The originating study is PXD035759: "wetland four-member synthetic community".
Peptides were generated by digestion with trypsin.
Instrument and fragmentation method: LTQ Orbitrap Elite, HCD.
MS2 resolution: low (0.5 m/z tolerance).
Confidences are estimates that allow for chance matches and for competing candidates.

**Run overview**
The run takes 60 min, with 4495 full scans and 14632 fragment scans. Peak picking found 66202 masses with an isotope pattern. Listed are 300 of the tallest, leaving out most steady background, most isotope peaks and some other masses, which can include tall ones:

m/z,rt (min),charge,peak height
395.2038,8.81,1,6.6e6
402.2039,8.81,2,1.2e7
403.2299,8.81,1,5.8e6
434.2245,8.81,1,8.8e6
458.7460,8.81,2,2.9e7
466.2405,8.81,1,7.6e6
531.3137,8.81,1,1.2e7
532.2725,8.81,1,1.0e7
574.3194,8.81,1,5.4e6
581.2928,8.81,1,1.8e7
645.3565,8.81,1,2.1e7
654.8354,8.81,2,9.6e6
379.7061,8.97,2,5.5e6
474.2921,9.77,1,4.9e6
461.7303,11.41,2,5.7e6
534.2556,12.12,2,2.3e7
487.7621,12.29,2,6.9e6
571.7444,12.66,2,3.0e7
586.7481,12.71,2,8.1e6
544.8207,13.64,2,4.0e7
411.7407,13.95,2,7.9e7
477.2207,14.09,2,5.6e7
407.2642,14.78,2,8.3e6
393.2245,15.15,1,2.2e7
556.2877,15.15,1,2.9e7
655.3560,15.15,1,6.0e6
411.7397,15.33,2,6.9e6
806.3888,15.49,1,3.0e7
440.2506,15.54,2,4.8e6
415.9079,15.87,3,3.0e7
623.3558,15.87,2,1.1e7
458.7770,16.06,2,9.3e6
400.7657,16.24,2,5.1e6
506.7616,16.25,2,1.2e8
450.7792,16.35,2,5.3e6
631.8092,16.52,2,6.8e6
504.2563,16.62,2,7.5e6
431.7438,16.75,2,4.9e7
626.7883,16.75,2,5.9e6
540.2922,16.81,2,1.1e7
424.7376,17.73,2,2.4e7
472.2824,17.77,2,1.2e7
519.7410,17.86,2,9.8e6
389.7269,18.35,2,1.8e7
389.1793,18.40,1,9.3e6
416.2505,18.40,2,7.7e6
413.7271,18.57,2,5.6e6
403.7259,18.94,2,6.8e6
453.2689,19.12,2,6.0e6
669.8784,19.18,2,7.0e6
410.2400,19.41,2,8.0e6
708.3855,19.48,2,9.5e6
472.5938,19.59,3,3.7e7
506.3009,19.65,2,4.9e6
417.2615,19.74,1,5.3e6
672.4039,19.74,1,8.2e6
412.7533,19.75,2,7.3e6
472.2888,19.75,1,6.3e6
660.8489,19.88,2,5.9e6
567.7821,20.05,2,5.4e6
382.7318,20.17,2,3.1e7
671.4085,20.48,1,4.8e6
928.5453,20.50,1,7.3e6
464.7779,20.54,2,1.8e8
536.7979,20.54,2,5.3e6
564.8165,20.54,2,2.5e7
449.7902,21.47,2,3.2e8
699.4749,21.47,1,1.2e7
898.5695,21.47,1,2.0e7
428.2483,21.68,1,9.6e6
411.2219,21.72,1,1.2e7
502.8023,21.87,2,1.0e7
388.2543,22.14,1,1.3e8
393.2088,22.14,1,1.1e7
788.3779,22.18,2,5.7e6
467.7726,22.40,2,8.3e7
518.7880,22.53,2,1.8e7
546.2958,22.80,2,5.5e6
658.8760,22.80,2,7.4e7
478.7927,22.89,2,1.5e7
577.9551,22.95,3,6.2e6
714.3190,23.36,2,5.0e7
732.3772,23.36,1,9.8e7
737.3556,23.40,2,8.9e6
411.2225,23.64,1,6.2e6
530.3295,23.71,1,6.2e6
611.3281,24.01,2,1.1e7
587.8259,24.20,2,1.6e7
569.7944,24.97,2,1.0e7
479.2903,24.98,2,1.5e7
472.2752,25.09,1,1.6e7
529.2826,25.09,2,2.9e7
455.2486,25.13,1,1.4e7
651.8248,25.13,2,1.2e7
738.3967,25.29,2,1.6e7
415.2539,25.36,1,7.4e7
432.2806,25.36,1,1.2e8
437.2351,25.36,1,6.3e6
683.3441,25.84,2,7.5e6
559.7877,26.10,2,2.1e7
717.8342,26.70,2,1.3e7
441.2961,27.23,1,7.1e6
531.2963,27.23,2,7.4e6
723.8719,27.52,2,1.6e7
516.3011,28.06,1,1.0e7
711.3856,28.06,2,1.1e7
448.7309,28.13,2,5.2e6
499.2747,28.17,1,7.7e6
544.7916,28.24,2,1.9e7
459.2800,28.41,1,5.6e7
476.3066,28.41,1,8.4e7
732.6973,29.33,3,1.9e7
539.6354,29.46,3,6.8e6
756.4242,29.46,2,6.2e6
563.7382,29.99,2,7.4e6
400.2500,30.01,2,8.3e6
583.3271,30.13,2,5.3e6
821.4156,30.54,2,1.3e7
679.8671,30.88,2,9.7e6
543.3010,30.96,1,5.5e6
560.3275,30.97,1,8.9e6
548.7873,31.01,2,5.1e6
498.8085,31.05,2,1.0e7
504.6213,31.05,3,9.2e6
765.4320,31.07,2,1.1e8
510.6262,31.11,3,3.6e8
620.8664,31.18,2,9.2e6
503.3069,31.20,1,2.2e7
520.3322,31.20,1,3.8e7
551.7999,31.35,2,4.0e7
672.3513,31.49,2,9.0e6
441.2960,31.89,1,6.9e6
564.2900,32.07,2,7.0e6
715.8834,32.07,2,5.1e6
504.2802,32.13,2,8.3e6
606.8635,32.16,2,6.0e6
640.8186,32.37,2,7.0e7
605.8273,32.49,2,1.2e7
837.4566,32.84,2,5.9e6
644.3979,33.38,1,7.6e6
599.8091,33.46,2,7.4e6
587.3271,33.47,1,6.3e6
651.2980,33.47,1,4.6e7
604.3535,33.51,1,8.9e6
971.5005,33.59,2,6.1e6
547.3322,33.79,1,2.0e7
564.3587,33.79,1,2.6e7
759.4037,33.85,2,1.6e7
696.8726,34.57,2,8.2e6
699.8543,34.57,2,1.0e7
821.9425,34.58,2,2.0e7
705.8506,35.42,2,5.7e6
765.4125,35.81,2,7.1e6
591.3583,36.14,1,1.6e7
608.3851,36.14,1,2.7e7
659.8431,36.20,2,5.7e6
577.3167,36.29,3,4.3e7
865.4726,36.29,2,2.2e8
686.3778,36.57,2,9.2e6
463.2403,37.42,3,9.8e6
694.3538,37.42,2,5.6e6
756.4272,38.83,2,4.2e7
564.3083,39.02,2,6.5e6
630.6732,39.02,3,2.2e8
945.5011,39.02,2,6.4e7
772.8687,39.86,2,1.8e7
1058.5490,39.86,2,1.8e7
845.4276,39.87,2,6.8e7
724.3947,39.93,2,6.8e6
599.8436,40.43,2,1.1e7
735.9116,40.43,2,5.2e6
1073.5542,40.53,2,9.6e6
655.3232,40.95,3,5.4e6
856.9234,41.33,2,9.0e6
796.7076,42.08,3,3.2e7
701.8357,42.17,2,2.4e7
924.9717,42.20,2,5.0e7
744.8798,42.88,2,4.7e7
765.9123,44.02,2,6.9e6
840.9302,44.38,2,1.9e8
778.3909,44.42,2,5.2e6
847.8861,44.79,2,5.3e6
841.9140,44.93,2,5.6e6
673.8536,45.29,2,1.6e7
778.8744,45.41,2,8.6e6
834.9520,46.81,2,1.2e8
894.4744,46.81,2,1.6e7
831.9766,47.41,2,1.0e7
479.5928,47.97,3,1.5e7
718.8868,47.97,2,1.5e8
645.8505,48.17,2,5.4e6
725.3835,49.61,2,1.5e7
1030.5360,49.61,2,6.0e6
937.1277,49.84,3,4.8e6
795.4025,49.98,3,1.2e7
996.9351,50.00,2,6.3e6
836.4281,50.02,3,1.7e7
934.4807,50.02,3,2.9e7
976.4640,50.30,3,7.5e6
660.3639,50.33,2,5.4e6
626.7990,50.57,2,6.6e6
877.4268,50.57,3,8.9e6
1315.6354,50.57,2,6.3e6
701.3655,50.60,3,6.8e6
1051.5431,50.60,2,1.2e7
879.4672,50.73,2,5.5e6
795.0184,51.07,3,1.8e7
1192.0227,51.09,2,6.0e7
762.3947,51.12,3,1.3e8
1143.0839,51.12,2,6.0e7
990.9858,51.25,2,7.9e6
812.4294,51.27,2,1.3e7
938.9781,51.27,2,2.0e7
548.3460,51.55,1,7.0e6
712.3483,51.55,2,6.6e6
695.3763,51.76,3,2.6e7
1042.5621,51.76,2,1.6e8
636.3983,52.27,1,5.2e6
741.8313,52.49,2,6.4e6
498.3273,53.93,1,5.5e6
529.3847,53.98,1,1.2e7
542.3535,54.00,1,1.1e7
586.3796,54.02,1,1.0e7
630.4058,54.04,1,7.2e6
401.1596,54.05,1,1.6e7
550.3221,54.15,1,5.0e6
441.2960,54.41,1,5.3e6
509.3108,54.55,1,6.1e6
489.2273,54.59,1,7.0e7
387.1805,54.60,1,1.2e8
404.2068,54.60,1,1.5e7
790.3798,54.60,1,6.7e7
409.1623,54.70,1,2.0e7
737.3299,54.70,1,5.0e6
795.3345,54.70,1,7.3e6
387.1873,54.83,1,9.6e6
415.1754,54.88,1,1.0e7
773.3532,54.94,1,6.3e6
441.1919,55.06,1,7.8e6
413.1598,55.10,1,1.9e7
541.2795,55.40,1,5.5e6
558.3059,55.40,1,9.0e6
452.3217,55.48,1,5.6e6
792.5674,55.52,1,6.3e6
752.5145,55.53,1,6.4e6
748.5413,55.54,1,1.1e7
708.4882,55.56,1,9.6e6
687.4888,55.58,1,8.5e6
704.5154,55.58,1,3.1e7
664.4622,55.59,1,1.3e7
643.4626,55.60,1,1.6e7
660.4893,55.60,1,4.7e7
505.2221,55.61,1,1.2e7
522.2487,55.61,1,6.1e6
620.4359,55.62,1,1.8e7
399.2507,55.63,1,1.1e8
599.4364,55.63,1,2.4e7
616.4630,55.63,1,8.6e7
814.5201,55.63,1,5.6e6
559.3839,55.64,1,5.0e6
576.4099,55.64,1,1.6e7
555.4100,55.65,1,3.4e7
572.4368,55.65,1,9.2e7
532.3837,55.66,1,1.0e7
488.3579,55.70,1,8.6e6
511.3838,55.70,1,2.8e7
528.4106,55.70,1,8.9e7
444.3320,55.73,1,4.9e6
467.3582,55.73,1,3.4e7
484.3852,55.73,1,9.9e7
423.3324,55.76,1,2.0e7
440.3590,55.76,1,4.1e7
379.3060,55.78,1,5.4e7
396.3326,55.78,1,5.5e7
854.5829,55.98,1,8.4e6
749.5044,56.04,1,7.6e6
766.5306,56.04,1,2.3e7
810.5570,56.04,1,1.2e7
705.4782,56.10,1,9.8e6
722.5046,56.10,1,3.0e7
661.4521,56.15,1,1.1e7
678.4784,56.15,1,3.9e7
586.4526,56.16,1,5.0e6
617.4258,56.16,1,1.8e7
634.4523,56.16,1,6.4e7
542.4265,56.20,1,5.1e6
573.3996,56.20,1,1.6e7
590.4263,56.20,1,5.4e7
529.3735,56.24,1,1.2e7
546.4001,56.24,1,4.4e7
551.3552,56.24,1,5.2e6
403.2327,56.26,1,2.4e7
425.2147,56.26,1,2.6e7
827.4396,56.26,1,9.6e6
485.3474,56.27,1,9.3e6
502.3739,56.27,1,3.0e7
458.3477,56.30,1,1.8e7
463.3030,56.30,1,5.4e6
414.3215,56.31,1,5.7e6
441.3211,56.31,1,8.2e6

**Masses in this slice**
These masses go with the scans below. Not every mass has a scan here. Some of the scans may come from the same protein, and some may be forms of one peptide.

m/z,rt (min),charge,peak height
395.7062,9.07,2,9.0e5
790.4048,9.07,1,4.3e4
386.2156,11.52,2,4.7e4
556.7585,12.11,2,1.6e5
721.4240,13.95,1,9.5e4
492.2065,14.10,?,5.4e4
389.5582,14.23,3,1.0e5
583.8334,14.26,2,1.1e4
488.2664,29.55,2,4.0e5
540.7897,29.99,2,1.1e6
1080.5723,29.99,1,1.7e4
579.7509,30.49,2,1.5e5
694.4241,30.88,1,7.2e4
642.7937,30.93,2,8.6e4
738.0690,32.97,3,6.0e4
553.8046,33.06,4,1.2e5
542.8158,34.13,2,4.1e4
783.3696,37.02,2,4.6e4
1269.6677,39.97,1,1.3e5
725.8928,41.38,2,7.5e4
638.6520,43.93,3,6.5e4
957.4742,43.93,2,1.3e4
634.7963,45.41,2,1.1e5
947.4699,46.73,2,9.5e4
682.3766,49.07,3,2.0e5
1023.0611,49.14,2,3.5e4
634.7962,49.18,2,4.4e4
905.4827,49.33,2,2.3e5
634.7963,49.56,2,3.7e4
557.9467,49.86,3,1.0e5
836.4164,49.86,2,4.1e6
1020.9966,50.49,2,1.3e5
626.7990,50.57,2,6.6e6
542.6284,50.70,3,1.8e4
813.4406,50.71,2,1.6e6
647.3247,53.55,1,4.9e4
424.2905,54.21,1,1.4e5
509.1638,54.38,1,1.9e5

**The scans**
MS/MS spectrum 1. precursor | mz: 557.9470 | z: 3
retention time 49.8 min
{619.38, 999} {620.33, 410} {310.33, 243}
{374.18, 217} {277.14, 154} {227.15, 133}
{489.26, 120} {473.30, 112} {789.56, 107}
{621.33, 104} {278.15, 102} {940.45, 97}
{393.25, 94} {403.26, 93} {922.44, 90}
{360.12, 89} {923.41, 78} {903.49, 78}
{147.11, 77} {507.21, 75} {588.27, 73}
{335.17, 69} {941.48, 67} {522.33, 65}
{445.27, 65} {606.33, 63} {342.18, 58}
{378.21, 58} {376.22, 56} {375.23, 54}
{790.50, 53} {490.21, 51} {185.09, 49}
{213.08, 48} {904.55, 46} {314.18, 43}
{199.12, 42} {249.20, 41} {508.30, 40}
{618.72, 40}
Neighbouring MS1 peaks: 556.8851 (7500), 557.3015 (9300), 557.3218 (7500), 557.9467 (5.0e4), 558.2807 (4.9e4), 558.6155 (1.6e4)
Labelled peaks:
619.38,y5
620.33,y5 13C
310.33,y5²⁺
489.26,b4-H2O
789.56,y7
940.45,b8
393.25,y3
922.44,b8-H2O
360.12,b3-H2O
903.49,y8
147.11,y1
507.21,b4
588.27,b5-H2O
941.48,b8 13C
522.33,y4
606.33,b5
378.21,b3
376.22,y3-NH3
790.50,y7 13C
490.21,b4-H2O 13C
213.08,b2-H2O
904.55,y8 13C
Putative peptide: ETFEVYNGLPEFVK, 0.99

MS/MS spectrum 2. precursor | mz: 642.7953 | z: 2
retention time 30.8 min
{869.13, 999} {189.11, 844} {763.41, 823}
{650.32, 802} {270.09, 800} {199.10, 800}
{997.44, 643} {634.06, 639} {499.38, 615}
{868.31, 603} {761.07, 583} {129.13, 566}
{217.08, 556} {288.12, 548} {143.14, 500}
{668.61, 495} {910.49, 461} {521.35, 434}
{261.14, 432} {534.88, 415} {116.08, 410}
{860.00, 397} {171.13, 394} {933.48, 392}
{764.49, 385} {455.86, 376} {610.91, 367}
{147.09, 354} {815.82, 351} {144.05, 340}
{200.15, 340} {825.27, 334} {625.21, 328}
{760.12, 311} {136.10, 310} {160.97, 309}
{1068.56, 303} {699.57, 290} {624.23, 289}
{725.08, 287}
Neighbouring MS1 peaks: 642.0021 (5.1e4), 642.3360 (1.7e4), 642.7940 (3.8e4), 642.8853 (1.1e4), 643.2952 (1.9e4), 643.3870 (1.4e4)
Labelled peaks:
189.11,a2
763.41,y6
650.32,y5
270.09,b3-H2O
199.10,b2-H2O
997.44,y8
634.06,p-H2O²⁺
499.38,y8²⁺
129.13,y1-H2O
217.08,b2
288.12,b3
910.49,y7
521.35,y4
534.88,y9²⁺
764.49,y6 13C
455.86,y7²⁺
147.09,y1
1068.56,y9
Putative peptide: DTASM[Oxidation]LENM[Oxidation]LK, 0.99

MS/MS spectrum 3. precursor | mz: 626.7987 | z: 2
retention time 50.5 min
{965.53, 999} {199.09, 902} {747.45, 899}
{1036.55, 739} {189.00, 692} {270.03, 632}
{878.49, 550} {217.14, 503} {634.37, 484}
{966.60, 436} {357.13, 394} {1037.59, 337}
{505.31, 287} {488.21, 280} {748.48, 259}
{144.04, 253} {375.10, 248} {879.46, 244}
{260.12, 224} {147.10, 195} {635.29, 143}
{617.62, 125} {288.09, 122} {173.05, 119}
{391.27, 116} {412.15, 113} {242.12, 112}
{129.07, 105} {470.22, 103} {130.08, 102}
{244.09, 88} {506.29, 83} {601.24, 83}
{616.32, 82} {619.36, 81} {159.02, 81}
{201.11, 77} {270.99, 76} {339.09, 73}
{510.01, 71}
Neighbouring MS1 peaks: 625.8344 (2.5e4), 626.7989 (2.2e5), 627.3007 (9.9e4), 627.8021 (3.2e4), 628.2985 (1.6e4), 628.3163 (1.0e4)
Relative to scan 2, the neutral mass is about 31.99 Da lighter. The peaks in common include that scan's b2, b3 and y1. Shifted by that mass: that scan's y7 to 878.49, y8 to 965.53, y9 to 1036.55.
Labelled peaks:
965.53,y8
199.09,b2-H2O
747.45,y6
1036.55,y9
189.00,a2
878.49,y7
217.14,b2
634.37,y5
966.60,y8 13C
357.13,b4-H2O
1037.59,y9 13C
505.31,y4
488.21,b5-H2O
748.48,y6 13C
375.10,b4
879.46,y7 13C
260.12,a3
147.10,y1
635.29,y5 13C
288.09,b3
391.27,y3
242.12,y2-H2O
129.07,y1-H2O
601.24,b6-H2O
616.32,y5-H2O
619.36,b6
510.01,y9-H2O²⁺
Putative peptide: DTASMLENMLK, 0.99

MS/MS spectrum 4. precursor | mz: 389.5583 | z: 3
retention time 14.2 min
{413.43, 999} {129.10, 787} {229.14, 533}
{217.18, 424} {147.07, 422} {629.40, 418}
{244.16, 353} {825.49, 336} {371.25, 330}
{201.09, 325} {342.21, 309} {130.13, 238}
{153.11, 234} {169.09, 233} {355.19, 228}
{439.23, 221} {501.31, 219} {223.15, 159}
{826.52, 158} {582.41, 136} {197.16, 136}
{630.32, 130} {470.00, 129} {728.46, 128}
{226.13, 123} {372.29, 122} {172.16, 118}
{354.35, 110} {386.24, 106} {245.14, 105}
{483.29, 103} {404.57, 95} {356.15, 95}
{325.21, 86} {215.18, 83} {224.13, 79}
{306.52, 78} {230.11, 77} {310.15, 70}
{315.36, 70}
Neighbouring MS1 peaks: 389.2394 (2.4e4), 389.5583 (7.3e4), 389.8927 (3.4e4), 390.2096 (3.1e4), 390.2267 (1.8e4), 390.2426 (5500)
Labelled peaks:
413.43,y7²⁺
129.10,y1-H2O
229.14,b2
147.07,y1
629.40,y5
244.16,y2
825.49,y7
201.09,a2
342.21,b3
355.19,y3-NH3
439.23,b4
501.31,y4
826.52,y7 13C
630.32,y5 13C
470.00,y8²⁺
728.46,y6
226.13,y2-H2O
372.29,y3
483.29,y4-H2O
315.36,y5²⁺
Putative peptide: PMIPVKEQPK, 0.99

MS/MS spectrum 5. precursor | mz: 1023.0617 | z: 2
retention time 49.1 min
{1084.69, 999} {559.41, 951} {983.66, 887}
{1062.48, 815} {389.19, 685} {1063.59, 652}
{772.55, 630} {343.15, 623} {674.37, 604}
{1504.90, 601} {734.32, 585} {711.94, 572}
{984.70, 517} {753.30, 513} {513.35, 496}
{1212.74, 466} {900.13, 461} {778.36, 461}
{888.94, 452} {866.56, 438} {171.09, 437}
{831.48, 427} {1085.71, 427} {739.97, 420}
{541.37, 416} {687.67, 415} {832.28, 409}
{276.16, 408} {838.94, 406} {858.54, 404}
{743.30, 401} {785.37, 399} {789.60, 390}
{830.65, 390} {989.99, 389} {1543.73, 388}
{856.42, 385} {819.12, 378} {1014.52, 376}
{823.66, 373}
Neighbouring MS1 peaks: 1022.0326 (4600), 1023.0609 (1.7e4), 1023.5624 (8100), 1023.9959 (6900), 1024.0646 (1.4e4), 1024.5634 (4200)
Labelled peaks:
1084.69,y10
559.41,y5
983.66,y9
1062.48,b10
389.19,y3
1063.59,b10 13C
772.55,b15²⁺
674.37,y6
1504.90,y13
984.70,y9 13C
753.30,y13²⁺
513.35,a6
1212.74,y11
171.09,b2
1085.71,y10 13C
541.37,b6
276.16,y2
1543.73,b15
Putative peptide: GIVDGVYEKTPVLDGIIEK, 0.99

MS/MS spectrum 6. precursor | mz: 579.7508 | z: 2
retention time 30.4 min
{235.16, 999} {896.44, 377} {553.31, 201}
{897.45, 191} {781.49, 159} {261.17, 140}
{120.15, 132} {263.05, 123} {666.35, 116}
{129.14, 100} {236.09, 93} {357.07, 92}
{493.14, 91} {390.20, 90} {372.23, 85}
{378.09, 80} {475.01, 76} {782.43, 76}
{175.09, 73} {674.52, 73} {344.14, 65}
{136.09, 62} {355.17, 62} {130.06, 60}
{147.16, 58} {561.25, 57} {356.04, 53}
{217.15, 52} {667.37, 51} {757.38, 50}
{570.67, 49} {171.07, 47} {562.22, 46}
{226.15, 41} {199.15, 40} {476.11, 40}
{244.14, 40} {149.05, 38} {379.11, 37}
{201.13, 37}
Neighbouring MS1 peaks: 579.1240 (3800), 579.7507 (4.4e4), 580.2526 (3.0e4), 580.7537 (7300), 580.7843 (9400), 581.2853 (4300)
Labelled peaks:
235.16,a2
896.44,y7
553.31,y4
897.45,y7 13C
781.49,y6
261.17,y2
120.15,imm. F
263.05,b2
666.35,y5
129.14,y1-H2O
493.14,b4
390.20,y3
372.23,y3-H2O
378.09,b3
782.43,y6 13C
136.09,imm. Y
147.16,y1
667.37,y5 13C
244.14,y2-NH3
Putative peptide: DFDDLYENK, 0.99

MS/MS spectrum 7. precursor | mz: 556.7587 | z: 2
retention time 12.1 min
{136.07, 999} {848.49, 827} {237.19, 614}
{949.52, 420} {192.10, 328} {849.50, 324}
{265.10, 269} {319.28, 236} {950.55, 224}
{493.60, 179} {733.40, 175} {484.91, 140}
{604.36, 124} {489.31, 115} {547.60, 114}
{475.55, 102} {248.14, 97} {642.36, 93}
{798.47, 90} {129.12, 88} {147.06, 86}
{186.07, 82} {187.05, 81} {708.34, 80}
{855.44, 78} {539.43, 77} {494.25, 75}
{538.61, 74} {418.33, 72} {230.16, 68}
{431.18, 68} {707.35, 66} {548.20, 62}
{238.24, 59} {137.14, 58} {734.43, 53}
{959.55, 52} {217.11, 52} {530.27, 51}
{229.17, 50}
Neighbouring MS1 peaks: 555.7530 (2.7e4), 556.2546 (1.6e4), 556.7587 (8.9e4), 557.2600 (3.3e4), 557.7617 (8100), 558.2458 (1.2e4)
Labelled peaks:
848.49,y8
237.19,a2
949.52,y9
849.50,y8 13C
265.10,b2
319.28,y3
950.55,y9 13C
733.40,y7
604.36,y6
489.31,y5
547.60,p-H2O²⁺
475.55,y9²⁺
248.14,y2
129.12,y1-H2O
147.06,y1
418.33,y4
230.16,y2-H2O
734.43,y7 13C
Putative peptide: YTDEDAVATK, 0.99

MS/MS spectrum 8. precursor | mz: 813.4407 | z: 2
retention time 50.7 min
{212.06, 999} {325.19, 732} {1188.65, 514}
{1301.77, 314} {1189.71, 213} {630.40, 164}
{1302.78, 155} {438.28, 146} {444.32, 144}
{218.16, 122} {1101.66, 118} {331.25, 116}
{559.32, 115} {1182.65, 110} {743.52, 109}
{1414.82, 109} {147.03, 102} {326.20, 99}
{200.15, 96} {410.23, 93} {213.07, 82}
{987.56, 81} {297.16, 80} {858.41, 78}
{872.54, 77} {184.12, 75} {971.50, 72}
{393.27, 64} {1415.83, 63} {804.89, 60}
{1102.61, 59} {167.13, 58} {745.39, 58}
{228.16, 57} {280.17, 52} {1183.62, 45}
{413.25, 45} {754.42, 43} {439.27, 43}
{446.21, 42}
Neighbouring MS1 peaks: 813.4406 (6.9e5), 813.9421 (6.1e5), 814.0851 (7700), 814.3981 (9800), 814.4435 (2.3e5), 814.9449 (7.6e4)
Labelled peaks:
212.06,b2
325.19,b3
1188.65,y11
1301.77,y12
1189.71,y11 13C
630.40,y6
1302.78,y12 13C
438.28,b4
444.32,y4
218.16,y2
1101.66,y10
331.25,y3
559.32,y5
1182.65,b11
743.52,y7
1414.82,y13
147.03,y1
200.15,y2-H2O
410.23,a4
987.56,y9
297.16,a3
872.54,y8
184.12,a2
1415.83,y13 13C
1102.61,y10 13C
1183.62,b11 13C
754.42,b7
439.27,b4 13C
Putative peptide: PNILSNDEIADILAK, 0.99

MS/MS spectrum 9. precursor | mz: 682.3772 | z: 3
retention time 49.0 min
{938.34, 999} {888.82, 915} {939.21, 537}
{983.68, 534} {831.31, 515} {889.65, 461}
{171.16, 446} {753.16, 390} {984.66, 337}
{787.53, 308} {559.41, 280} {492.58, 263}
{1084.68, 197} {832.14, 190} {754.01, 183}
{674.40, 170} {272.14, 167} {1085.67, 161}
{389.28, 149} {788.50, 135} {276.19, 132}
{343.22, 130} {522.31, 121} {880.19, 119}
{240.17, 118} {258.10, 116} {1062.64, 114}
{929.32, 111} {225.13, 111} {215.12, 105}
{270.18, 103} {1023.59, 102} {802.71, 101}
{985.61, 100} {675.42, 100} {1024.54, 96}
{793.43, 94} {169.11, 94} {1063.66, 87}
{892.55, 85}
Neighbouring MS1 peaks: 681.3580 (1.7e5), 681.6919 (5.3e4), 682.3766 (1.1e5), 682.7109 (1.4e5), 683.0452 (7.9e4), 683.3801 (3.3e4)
Same neutral mass as scan 5, in a different charge state and at about the same time. The peaks in common include scan 5's b10, y2, y3, y5, y6, y9, y10 and y13²⁺.
Labelled peaks:
938.34,y17²⁺
888.82,y16²⁺
983.68,y9
831.31,y15²⁺
171.16,b2
753.16,y13²⁺
984.66,y9 13C
787.53,y7
559.41,y5
492.58,y9²⁺
1084.68,y10
674.40,y6
1085.67,y10 13C
389.28,y3
788.50,y7 13C
276.19,y2
258.10,y2-H2O
1062.64,b10
270.18,b3
802.71,y14²⁺
1063.66,b10 13C
Putative peptide: GIVDGVYEKTPVLDGIIEK, 0.99

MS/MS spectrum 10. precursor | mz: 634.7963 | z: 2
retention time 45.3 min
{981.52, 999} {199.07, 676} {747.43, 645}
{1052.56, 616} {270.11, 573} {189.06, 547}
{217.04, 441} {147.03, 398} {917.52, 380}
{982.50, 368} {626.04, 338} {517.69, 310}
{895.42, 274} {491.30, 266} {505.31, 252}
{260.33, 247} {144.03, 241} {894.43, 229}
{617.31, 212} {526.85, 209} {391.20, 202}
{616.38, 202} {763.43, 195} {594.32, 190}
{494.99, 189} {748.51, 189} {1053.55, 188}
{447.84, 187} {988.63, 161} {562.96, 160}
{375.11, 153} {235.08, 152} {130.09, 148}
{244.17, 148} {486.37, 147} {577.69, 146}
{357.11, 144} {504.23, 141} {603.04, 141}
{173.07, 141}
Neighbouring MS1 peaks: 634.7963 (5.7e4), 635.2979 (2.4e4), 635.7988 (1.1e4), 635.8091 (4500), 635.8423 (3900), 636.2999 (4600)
Against scan 2, this peptide measures about 16.00 Da lighter. The peaks in common include that scan's b2 and y1. Shifted by that mass, divided by the ion's charge: that scan's y4 to 505.31, y6 to 747.43, y7 to 894.43, y7²⁺ to 447.84, y8 to 981.52.
Labelled peaks:
981.52,y8
199.07,b2-H2O
747.43,y6
1052.56,y9
270.11,b3-H2O
189.06,a2
217.04,b2
147.03,y1
982.50,y8 13C
626.04,p-H2O²⁺
491.30,y8²⁺
505.31,y4
260.33,y2
894.43,y7
617.31,b6-H2O or y5-NH3
526.85,y9²⁺
391.20,y3
616.38,y5-H2O
748.51,y6 13C
1053.55,y9 13C
447.84,y7²⁺
375.11,b4
130.09,y1-NH3
357.11,b4-H2O
504.23,b5-H2O
Putative peptide: DTASM[Oxidation]LENMLK, 0.99

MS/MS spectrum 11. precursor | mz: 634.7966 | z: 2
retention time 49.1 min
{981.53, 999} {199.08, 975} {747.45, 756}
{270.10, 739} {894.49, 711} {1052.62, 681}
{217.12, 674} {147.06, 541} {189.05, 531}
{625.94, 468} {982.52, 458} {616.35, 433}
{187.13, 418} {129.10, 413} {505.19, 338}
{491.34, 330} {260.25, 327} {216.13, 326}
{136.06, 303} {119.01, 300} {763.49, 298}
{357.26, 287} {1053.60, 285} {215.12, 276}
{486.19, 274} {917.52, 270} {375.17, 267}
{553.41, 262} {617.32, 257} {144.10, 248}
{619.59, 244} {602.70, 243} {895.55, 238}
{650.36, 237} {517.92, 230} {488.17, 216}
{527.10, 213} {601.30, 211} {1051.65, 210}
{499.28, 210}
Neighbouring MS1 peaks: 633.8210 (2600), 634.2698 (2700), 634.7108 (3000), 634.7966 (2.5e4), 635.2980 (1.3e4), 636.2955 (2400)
The same precursor as scan 10, but 4 min later. A modification may sit on another residue here, which would move the fragments between the two sites. Recurring here: that scan's b4, y1, y2, y7, y8, y8²⁺, y9 and y9²⁺.
Labelled peaks:
981.53,y8
199.08,b2-H2O
270.10,b3-H2O
894.49,y7
1052.62,y9
217.12,b2
147.06,y1
189.05,a2
625.94,p-H2O²⁺
982.52,y8 13C
129.10,y1-H2O
491.34,y8²⁺
260.25,y2
763.49,y6
357.26,b4-H2O
1053.60,y9 13C
375.17,b4
895.55,y7 13C
650.36,y5
517.92,y9-H2O²⁺
488.17,b5-H2O
527.10,y9²⁺
601.30,b6-H2O
Putative peptide: DTASMLENM[Oxidation]LK, 0.70; DTASM[Oxidation]LENMLK, 0.30

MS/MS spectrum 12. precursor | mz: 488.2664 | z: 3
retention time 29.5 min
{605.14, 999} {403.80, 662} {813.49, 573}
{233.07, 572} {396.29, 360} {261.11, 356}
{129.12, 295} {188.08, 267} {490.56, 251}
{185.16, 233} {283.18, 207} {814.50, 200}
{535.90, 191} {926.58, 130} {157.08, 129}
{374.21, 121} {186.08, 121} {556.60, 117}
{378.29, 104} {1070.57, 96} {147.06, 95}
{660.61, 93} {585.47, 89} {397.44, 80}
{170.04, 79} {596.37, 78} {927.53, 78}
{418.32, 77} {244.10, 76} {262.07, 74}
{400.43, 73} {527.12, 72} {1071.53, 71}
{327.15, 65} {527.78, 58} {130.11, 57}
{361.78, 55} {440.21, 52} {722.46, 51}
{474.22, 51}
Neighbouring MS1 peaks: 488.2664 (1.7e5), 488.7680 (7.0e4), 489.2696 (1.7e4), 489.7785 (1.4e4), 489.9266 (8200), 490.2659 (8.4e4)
Labelled peaks: none made
Putative peptide: none found

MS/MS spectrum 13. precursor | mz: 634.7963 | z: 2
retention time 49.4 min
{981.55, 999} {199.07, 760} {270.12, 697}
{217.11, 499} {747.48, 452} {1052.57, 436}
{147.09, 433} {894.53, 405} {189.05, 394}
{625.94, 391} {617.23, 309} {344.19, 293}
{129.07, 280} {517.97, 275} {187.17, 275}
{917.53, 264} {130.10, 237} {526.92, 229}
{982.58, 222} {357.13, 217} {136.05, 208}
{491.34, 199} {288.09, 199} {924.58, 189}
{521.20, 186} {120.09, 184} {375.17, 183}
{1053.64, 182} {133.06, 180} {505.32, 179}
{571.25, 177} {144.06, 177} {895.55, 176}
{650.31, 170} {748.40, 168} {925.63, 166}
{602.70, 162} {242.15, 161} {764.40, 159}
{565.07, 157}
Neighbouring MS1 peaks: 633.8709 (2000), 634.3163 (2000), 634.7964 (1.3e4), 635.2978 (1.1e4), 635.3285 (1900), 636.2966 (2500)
Same precursor as scan 10, but 4 min later. Shared peaks include that scan's y1, y4, y6, y7, y8, y8²⁺, y9 and y9²⁺.
Labelled peaks:
981.55,y8
199.07,b2-H2O
270.12,b3-H2O
217.11,b2
747.48,y6
1052.57,y9
147.09,y1
894.53,y7
189.05,a2
625.94,p-H2O²⁺
129.07,y1-H2O
517.97,y9-H2O²⁺
526.92,y9²⁺
982.58,y8 13C
357.13,b4-H2O
491.34,y8²⁺
288.09,b3
375.17,b4
1053.64,y9 13C
505.32,y4
895.55,y7 13C
748.40,y6 13C
242.15,y2-H2O
764.40,b7
Putative peptide: DTASM[Oxidation]LENMLK, 0.60; DTASMLENM[Oxidation]LK, 0.35

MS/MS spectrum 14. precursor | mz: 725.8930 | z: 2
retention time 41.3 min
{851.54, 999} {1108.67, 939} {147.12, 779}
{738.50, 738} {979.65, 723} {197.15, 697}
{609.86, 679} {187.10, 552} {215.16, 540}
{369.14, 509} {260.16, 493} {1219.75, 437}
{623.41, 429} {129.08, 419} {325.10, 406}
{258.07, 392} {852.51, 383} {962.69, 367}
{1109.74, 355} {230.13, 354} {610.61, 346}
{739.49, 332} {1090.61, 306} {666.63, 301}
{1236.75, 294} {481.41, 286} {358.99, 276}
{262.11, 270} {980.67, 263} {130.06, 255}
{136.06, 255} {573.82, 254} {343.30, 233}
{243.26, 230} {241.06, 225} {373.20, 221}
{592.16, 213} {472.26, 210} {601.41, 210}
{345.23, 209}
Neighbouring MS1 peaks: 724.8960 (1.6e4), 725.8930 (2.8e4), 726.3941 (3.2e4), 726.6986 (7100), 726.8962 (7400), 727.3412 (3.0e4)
Labelled peaks:
851.54,y7
1108.67,y9
147.12,y1
738.50,y6
979.65,y8
197.15,b2-H2O
187.10,a2
215.16,b2
260.16,y2
623.41,y5
129.08,y1-H2O
852.51,y7 13C
1109.74,y9 13C
739.49,y6 13C
1236.75,y10
481.41,y8-H2O²⁺
980.67,y8 13C
136.06,imm. Y
343.30,b3
243.26,y2-NH3
373.20,y3
472.26,b4
Putative peptide: LTQEQLDSYILK, 0.99

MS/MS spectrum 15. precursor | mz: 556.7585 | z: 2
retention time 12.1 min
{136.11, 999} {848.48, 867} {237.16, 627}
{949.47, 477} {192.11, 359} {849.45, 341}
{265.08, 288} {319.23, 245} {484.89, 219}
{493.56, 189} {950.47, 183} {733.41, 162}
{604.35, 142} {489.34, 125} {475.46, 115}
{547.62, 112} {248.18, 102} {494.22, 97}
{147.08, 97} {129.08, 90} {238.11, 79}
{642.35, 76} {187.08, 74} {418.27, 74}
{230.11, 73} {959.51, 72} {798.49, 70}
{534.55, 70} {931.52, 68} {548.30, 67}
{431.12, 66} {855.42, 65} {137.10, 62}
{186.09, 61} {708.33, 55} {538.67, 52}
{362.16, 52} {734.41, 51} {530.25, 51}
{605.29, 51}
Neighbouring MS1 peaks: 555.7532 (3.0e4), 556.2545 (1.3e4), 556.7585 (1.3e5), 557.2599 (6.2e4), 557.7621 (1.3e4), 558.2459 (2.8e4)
Same precursor as scan 7 and at about the same time. Shared peaks include that scan's y3, y4, y5, y6, y7, y8, y9 and y9²⁺.
Labelled peaks:
848.48,y8
237.16,a2
949.47,y9
849.45,y8 13C
265.08,b2
319.23,y3
950.47,y9 13C
733.41,y7
604.35,y6
489.34,y5
475.46,y9²⁺
547.62,p-H2O²⁺
248.18,y2
147.08,y1
129.08,y1-H2O
418.27,y4
230.11,y2-H2O
931.52,y9-H2O
362.16,b3-H2O
734.41,y7 13C
605.29,y6 13C
Putative peptide: YTDEDAVATK, 0.99

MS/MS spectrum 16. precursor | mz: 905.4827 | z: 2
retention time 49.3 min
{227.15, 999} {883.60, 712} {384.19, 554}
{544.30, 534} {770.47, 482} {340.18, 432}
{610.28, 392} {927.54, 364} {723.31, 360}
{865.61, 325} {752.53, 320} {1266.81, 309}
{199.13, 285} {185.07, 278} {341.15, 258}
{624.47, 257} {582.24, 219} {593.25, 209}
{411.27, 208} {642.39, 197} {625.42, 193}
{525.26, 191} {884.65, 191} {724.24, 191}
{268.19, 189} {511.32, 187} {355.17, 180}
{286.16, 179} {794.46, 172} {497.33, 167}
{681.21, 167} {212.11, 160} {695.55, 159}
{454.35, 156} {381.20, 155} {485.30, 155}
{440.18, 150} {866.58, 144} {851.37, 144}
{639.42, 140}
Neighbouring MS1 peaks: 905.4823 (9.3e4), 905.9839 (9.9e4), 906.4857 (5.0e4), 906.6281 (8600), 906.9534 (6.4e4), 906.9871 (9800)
Labelled peaks:
883.60,b9
544.30,y5
770.47,b8
927.54,y9
865.61,b9-H2O
752.53,b8-H2O
1266.81,b13
185.07,b2
624.47,b7-H2O
642.39,b7
525.26,b6-H2O
884.65,b9 13C
268.19,b3-H2O
286.16,b3
381.20,b4-H2O
866.58,b9-H2O 13C
Putative peptide: IATLSGVQLPTANPEIAD, 0.90

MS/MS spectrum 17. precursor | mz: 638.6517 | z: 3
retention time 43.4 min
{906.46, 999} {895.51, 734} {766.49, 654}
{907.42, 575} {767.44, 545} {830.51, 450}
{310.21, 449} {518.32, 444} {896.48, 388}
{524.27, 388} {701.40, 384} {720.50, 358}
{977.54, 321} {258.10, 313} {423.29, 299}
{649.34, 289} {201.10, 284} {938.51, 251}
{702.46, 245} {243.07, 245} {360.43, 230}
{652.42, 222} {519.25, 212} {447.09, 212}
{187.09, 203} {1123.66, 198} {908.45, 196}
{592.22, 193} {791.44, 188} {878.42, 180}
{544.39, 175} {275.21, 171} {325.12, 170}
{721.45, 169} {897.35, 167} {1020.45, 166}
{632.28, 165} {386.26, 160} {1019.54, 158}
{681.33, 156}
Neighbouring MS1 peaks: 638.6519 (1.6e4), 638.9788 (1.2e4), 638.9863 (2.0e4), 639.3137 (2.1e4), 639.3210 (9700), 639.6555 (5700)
Labelled peaks:
906.46,b8
895.51,y7
766.49,y6
907.42,b8 13C
310.21,y2
518.32,b4
896.48,y7 13C
524.27,y4
720.50,b6
423.29,y3
649.34,b5
652.42,y5
1123.66,y9
791.44,b7
878.42,y7-NH3
325.12,b5²⁺
721.45,b6 13C
632.28,b5-NH3 or b11²⁺
1019.54,b9
Putative peptide: KFNQMAADLENQTLYK, 0.99

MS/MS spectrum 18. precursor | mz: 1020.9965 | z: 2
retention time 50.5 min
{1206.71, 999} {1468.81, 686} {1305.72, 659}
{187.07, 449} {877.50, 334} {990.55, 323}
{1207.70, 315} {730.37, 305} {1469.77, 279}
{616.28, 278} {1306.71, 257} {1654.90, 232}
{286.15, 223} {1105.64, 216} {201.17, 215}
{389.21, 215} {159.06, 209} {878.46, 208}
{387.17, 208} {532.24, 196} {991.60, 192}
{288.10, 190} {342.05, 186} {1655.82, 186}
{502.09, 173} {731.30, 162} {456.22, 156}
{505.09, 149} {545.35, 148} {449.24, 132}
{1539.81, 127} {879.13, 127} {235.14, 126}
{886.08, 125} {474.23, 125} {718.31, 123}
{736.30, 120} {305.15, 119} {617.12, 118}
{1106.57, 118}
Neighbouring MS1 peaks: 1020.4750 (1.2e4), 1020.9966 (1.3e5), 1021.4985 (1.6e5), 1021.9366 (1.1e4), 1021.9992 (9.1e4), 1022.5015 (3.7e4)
Labelled peaks:
1206.71,y10
1468.81,y12
1305.72,y11
187.07,b2
877.50,y7
990.55,y8
1207.70,y10 13C
730.37,y6
1469.77,y12 13C
616.28,y5
1306.71,y11 13C
1654.90,y14
286.15,b3
1105.64,y9
389.21,y3
159.06,a2
387.17,b4
991.60,y8 13C
1655.82,y14 13C
502.09,b5
731.30,y6 13C
545.35,a6
1539.81,y13
474.23,a5
718.31,b7-H2O
736.30,b7
617.12,y5 13C
1106.57,y9 13C
Putative peptide: GEVTDAYVTDLFNNLNQK, 0.99

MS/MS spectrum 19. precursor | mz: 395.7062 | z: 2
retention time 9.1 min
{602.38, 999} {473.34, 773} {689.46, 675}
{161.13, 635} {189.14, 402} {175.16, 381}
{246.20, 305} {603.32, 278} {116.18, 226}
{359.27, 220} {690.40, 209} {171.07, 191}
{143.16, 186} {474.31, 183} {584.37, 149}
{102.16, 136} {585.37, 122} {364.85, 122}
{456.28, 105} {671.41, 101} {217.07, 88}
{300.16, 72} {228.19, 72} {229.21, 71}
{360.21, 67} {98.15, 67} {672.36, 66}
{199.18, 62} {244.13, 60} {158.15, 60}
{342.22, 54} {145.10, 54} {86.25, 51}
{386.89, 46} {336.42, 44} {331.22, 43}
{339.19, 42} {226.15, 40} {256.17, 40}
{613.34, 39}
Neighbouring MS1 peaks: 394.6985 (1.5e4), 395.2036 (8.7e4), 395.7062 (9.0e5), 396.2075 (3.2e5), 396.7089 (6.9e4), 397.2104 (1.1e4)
Labelled peaks:
602.38,y5
473.34,y4
689.46,y6
161.13,a2
189.14,b2
175.16,y1
246.20,y2
603.32,y5 13C
359.27,y3
690.40,y6 13C
171.07,b2-H2O
474.31,y4 13C
584.37,y5-H2O
456.28,y4-NH3
671.41,y6-H2O
300.16,b3-H2O
228.19,y2-H2O
360.21,y3 13C
158.15,y1-NH3
342.22,y3-NH3
86.25,imm. L/I
386.89,p-H2O²⁺
Putative peptide: TSENLAR, 0.95

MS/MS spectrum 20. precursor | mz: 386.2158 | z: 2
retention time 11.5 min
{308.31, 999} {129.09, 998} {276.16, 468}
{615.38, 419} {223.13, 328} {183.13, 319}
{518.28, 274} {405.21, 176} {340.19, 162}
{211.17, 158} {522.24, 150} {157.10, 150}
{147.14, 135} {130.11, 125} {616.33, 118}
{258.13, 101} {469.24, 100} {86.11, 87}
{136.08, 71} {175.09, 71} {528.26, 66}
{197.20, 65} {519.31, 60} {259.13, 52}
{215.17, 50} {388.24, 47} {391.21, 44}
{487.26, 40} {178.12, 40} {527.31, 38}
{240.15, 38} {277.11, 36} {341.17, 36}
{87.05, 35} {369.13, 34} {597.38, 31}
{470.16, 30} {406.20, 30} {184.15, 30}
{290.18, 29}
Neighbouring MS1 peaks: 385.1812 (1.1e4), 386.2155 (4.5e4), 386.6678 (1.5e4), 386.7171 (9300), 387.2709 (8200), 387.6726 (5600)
Labelled peaks: none made
Putative peptide: not identified

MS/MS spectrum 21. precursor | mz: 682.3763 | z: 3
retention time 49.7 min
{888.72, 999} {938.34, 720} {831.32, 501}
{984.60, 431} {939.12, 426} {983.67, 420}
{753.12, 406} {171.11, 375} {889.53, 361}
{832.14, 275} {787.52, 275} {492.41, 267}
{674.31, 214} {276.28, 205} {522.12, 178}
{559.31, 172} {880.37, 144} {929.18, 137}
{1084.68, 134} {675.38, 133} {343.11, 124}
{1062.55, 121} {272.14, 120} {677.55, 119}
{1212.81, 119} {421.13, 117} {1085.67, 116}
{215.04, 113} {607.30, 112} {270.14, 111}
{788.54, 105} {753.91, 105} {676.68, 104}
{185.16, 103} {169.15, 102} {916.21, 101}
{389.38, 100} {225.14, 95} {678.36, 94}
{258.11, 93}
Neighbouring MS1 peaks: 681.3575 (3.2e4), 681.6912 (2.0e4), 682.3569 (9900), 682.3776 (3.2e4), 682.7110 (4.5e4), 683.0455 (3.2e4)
The same neutral mass as scan 5, at another charge. The peaks in common include that scan's y2, y3, y5, y6, y9, y10, y11 and y13²⁺.
Labelled peaks:
888.72,y16²⁺
938.34,y17²⁺
831.32,y15²⁺
983.67,y9
753.12,y13²⁺
171.11,b2
787.52,y7
492.41,y9²⁺
674.31,y6
276.28,y2
559.31,y5
929.18,y17-H2O²⁺
1084.68,y10
1062.55,b10
677.55,b13-H2O²⁺
1212.81,y11
1085.67,y10 13C
607.30,y11²⁺
270.14,b3
788.54,y7 13C
676.68,p-H2O³⁺
389.38,y3
258.11,y2-H2O
Putative peptide: GIVDGVYEKTPVLDGIIEK, 0.99

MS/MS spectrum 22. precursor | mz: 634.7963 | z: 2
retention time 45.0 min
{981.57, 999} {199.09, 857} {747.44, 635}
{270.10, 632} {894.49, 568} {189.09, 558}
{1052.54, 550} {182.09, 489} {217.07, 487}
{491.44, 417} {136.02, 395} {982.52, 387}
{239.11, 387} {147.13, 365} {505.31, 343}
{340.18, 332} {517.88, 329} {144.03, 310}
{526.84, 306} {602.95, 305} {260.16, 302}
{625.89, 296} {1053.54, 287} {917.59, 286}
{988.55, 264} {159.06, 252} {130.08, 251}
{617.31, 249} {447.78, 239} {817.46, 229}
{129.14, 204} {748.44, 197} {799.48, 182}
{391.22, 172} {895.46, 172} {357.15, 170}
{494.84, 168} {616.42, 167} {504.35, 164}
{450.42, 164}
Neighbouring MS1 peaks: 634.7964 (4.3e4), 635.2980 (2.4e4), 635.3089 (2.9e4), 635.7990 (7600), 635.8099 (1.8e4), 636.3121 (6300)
Same precursor as scan 10 and at about the same time. Recurring here: scan 10's y4, y6, y7, y7²⁺, y8, y8²⁺, y9 and y9²⁺.
Labelled peaks:
981.57,y8
199.09,b2-H2O
747.44,y6
270.10,b3-H2O
894.49,y7
189.09,a2
1052.54,y9
217.07,b2
491.44,y8²⁺
982.52,y8 13C
147.13,y1
505.31,y4
526.84,y9²⁺
260.16,a3 or y2
625.89,p-H2O²⁺
1053.54,y9 13C
130.08,y1-NH3
617.31,b6-H2O or y5-NH3
447.78,y7²⁺
129.14,y1-H2O
748.44,y6 13C
391.22,y3
895.46,y7 13C
357.15,b4-H2O
616.42,y5-H2O
504.35,b5-H2O
Putative peptide: DTASM[Oxidation]LENMLK, 0.99

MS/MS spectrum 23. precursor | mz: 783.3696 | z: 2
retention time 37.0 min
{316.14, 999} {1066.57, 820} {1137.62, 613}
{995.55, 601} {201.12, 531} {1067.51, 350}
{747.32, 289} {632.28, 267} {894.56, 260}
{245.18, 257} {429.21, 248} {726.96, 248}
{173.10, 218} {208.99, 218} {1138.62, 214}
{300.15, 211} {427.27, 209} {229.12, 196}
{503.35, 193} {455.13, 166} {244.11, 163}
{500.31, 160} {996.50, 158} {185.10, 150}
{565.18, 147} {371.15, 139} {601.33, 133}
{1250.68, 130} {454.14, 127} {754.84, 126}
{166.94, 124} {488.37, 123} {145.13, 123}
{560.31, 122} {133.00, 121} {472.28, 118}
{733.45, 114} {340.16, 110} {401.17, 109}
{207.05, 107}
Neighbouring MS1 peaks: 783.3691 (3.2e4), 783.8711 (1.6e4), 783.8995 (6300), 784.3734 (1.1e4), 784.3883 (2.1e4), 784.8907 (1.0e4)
Labelled peaks:
316.14,b3
1066.57,y9
1137.62,y10
995.55,y8
201.12,b2
1067.51,y9 13C
747.32,y6
632.28,y5
894.56,y7
429.21,b4
173.10,a2
1138.62,y10 13C
503.35,y4
500.31,b5
996.50,y8 13C
1250.68,y11
560.31,y10-H2O²⁺
472.28,a5
401.17,a4
Putative peptide: AEDLAATFDENEIK, 0.99

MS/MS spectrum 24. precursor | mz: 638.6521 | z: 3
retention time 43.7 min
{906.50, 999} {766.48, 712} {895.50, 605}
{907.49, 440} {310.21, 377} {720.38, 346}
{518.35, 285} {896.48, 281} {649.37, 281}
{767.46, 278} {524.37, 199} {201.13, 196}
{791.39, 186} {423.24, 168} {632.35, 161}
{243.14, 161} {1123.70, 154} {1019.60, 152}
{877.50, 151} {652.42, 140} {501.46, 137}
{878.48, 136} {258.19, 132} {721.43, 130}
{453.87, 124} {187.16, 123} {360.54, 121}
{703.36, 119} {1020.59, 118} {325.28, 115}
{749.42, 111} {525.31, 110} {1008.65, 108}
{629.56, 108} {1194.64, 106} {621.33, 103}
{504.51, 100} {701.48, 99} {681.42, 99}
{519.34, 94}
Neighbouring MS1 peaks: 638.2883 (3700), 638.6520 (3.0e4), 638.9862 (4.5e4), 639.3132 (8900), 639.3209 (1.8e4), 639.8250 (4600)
Same precursor as scan 17 and at about the same time. Recurring here: scan 17's b9, y2, y3, y4, y5, y6, y7 and y9.
Labelled peaks:
906.50,b8
766.48,y6
895.50,y7
907.49,b8 13C
310.21,y2
720.38,b6
518.35,b4
896.48,y7 13C
649.37,b5
767.46,y6 13C
524.37,y4
791.39,b7
423.24,y3
1123.70,y9
1019.60,b9
877.50,y7-H2O
652.42,y5
501.46,b9-H2O²⁺
258.19,b2-H2O
721.43,b6 13C
453.87,b8²⁺
703.36,b6-NH3
1020.59,b9 13C
325.28,b5²⁺
749.42,y6-NH3
1008.65,y8
1194.64,y10
621.33,a5
519.34,b4 13C
Putative peptide: KFNQMAADLENQTLYK, 0.99

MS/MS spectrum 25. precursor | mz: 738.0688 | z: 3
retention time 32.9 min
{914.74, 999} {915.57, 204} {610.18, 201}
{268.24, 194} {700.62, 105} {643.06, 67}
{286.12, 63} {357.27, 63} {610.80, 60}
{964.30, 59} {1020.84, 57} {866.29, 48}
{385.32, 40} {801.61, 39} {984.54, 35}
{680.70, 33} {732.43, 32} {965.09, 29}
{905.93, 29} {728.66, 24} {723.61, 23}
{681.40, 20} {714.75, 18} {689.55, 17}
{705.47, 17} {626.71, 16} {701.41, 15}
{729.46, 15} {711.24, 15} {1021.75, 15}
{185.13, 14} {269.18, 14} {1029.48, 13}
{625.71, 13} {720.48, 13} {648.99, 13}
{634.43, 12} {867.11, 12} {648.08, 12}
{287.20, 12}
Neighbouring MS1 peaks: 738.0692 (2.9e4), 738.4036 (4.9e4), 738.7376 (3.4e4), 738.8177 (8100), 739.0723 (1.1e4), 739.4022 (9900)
Labelled peaks:
914.74,y17²⁺
610.18,y17³⁺
268.24,b3-H2O
700.62,y13²⁺
286.12,b3
357.27,a4
964.30,y18²⁺
1020.84,y19²⁺
866.29,y16²⁺
385.32,b4
801.61,y15²⁺
732.43,p-H2O³⁺
Putative peptide: ATLVPESDKRPEISSVASAVR, 0.90

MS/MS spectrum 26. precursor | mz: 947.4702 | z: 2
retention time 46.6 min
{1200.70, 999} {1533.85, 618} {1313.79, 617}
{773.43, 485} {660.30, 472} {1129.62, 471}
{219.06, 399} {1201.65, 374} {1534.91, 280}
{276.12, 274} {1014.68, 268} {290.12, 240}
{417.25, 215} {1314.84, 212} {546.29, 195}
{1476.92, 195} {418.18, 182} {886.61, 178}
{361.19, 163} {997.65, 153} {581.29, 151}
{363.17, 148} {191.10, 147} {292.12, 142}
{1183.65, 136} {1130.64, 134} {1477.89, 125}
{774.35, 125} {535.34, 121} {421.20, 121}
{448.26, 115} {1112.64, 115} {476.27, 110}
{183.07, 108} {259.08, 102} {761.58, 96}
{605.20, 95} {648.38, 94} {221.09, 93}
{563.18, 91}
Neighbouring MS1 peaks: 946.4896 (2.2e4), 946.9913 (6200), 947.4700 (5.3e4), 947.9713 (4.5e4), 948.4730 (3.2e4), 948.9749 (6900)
Labelled peaks: none made
Putative peptide: unassigned

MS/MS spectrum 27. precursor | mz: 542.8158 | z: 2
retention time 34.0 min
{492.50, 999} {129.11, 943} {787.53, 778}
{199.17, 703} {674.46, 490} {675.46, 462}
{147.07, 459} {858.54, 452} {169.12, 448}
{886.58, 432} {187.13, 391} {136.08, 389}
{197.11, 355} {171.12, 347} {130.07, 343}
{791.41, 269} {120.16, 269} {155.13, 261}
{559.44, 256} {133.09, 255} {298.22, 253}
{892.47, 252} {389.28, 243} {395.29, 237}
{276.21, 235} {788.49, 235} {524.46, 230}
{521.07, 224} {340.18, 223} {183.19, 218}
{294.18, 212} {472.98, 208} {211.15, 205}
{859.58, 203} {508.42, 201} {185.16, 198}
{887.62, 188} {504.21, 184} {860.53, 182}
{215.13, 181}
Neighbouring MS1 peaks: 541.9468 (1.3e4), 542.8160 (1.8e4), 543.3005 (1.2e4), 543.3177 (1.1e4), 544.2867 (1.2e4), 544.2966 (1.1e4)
Relative to scan 21, the neutral mass is about 960.49 Da lighter. The peaks in common include scan 21's y2, y3, y5, y6, y7 and y9²⁺.
Labelled peaks:
492.50,y9²⁺
129.11,y1-H2O
787.53,y7
199.17,b2
674.46,y6
147.07,y1
886.58,y8
171.12,a2
559.44,y5
298.22,b3
389.28,y3
276.21,y2
788.49,y7 13C
887.62,y8 13C
Putative peptide: TPVLDGIIEK, 0.99

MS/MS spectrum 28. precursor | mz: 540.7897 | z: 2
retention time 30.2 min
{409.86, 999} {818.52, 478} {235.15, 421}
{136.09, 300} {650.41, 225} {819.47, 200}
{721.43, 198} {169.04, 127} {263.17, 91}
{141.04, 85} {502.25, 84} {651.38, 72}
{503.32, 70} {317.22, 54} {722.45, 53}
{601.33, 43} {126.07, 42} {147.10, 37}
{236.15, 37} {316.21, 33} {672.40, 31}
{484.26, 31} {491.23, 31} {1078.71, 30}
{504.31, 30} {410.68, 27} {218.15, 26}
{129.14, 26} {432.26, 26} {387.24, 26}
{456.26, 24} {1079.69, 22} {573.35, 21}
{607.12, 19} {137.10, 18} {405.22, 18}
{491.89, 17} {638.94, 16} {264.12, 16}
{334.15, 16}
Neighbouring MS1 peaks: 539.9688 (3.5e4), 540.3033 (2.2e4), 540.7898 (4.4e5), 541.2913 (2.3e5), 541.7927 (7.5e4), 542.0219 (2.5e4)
Labelled peaks:
409.86,y8²⁺
818.52,y8
235.15,a2
136.09,imm. Y
650.41,y6
819.47,y8 13C
721.43,y7
263.17,b2
651.38,y6 13C
317.22,y3
722.45,y7 13C
147.10,y1
491.23,y9²⁺
218.15,y2
129.14,y1-H2O
432.26,y4
Putative peptide: VYPAFADVAK, 0.99

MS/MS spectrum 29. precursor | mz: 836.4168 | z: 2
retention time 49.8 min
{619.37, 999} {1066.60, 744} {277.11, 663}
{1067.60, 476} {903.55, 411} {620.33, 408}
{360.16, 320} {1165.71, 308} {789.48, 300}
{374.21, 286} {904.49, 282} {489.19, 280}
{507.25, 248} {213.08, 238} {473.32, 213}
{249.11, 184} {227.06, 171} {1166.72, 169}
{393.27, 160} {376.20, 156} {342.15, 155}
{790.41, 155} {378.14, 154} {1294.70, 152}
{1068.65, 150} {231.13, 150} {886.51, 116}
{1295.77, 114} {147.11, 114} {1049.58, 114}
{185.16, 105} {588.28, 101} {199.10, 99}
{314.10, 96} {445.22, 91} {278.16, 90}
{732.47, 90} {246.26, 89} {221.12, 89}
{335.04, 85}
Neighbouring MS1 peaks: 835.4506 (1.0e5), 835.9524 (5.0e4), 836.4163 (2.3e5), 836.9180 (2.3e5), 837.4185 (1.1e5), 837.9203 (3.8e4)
The same neutral mass as scan 1, in a different charge state and at about the same time. The peaks in common include scan 1's b3, b4, y1, y3, y5, y7 and y8.
Labelled peaks:
619.37,y5
1066.60,y9
1067.60,y9 13C
903.55,y8
620.33,y5 13C
360.16,b3-H2O
1165.71,y10
789.48,y7
904.49,y8 13C
489.19,b4-H2O
507.25,b4
213.08,b2-H2O
1166.72,y10 13C
393.27,y3
376.20,y3-NH3
790.41,y7 13C
378.14,b3
1294.70,y11
231.13,b2
886.51,y8-NH3
1295.77,y11 13C
147.11,y1
1049.58,y9-NH3
588.28,b5-H2O
732.47,y6
246.26,y2
Putative peptide: ETFEVYNGLPEFVK, 0.99

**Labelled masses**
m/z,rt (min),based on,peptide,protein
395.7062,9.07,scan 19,TSENLAR,Rubrerythrin (B8I8N2)
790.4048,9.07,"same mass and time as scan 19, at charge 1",TSENLAR,Rubrerythrin (B8I8N2)
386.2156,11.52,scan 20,unlabelled,-
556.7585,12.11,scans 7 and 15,YTDEDAVATK,DUF2800 domain-containing protein (B8I926)
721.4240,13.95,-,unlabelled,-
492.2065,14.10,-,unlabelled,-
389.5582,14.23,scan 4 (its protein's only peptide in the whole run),PMIPVKEQPK,aprA (rests on one peptide)
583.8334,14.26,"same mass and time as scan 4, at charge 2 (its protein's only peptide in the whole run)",PMIPVKEQPK,aprA (rests on one peptide)
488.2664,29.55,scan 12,unlabelled,-
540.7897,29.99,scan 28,VYPAFADVAK,Rubrerythrin (B8I8N2)
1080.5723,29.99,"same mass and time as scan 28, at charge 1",VYPAFADVAK,Rubrerythrin (B8I8N2)
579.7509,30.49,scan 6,DFDDLYENK,DUF2800 domain-containing protein (B8I926)
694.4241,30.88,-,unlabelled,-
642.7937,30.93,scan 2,DTASM[Oxidation]LENM[Oxidation]LK,Peptidase M16 domain protein (B8I611)
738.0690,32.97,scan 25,ATLVPESDKRPEISSVASAVR,DUF2800 domain-containing protein (B8I926)
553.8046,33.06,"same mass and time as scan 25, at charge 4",ATLVPESDKRPEISSVASAVR,DUF2800 domain-containing protein (B8I926)
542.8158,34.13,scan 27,TPVLDGIIEK,nusB
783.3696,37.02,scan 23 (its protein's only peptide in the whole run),AEDLAATFDENEIK,Nucleic acid binding OB-fold tRNA/helicase-type (B8I8Y3) (rests on one peptide)
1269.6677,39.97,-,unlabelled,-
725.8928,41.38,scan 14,LTQEQLDSYILK,Peptidase M16 domain protein (B8I611)
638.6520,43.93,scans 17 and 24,KFNQMAADLENQTLYK,Rubrerythrin (B8I8N2)
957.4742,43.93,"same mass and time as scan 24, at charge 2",KFNQMAADLENQTLYK,Rubrerythrin (B8I8N2)
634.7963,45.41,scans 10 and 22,DTASM[Oxidation]LENMLK,Peptidase M16 domain protein (B8I611)
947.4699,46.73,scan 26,unlabelled,-
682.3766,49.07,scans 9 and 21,GIVDGVYEKTPVLDGIIEK,nusB
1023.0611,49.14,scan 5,GIVDGVYEKTPVLDGIIEK,nusB
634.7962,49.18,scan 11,DTASMLENM[Oxidation]LK (site uncertain),Peptidase M16 domain protein (B8I611)
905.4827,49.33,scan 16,IATLSGVQLPTANPEIAD,Peptidase M16 domain protein (B8I611)
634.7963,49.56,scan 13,DTASM[Oxidation]LENMLK (site uncertain),Peptidase M16 domain protein (B8I611)
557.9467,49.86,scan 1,ETFEVYNGLPEFVK,Peptidase M16 domain protein (B8I611)
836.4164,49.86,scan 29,ETFEVYNGLPEFVK,Peptidase M16 domain protein (B8I611)
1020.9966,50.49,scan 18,GEVTDAYVTDLFNNLNQK,Peptidase M16 domain protein (B8I611)
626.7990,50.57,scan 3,DTASMLENMLK,Peptidase M16 domain protein (B8I611)
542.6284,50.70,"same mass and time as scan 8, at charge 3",PNILSNDEIADILAK,DUF2800 domain-containing protein (B8I926)
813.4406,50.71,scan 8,PNILSNDEIADILAK,DUF2800 domain-containing protein (B8I926)
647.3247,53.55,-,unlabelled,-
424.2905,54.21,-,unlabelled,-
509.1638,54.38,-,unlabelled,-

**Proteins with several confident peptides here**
- Scans 1, 2, 3, 10, 11, 13, 14, 16, 18, 22 and 29: 5 peptides of Peptidase M16 domain protein (Ccel_2447, B8I611). These scans cover residues 890-903, 907-918, 966-976, 1066-1083 and 1116-1133 of its 1137 residues.
- Scans 5, 9, 21 and 27: 2 peptides of Transcription antitermination protein NusB (nusB, B8I3B0). These scans cover residues 47-65 of its 145 residues.
- Scans 6, 7, 8, 15 and 25: 4 peptides of DUF2800 domain-containing protein (Ccel_3066, B8I926). These scans cover residues 258-272, 312-321 and 368-397 of its 411 residues.
- Scans 17, 19, 24 and 28: 3 peptides of Rubrerythrin (Ccel_0893, B8I8N2). These scans cover residues 9-15, 106-115 and 139-154 of its 194 residues.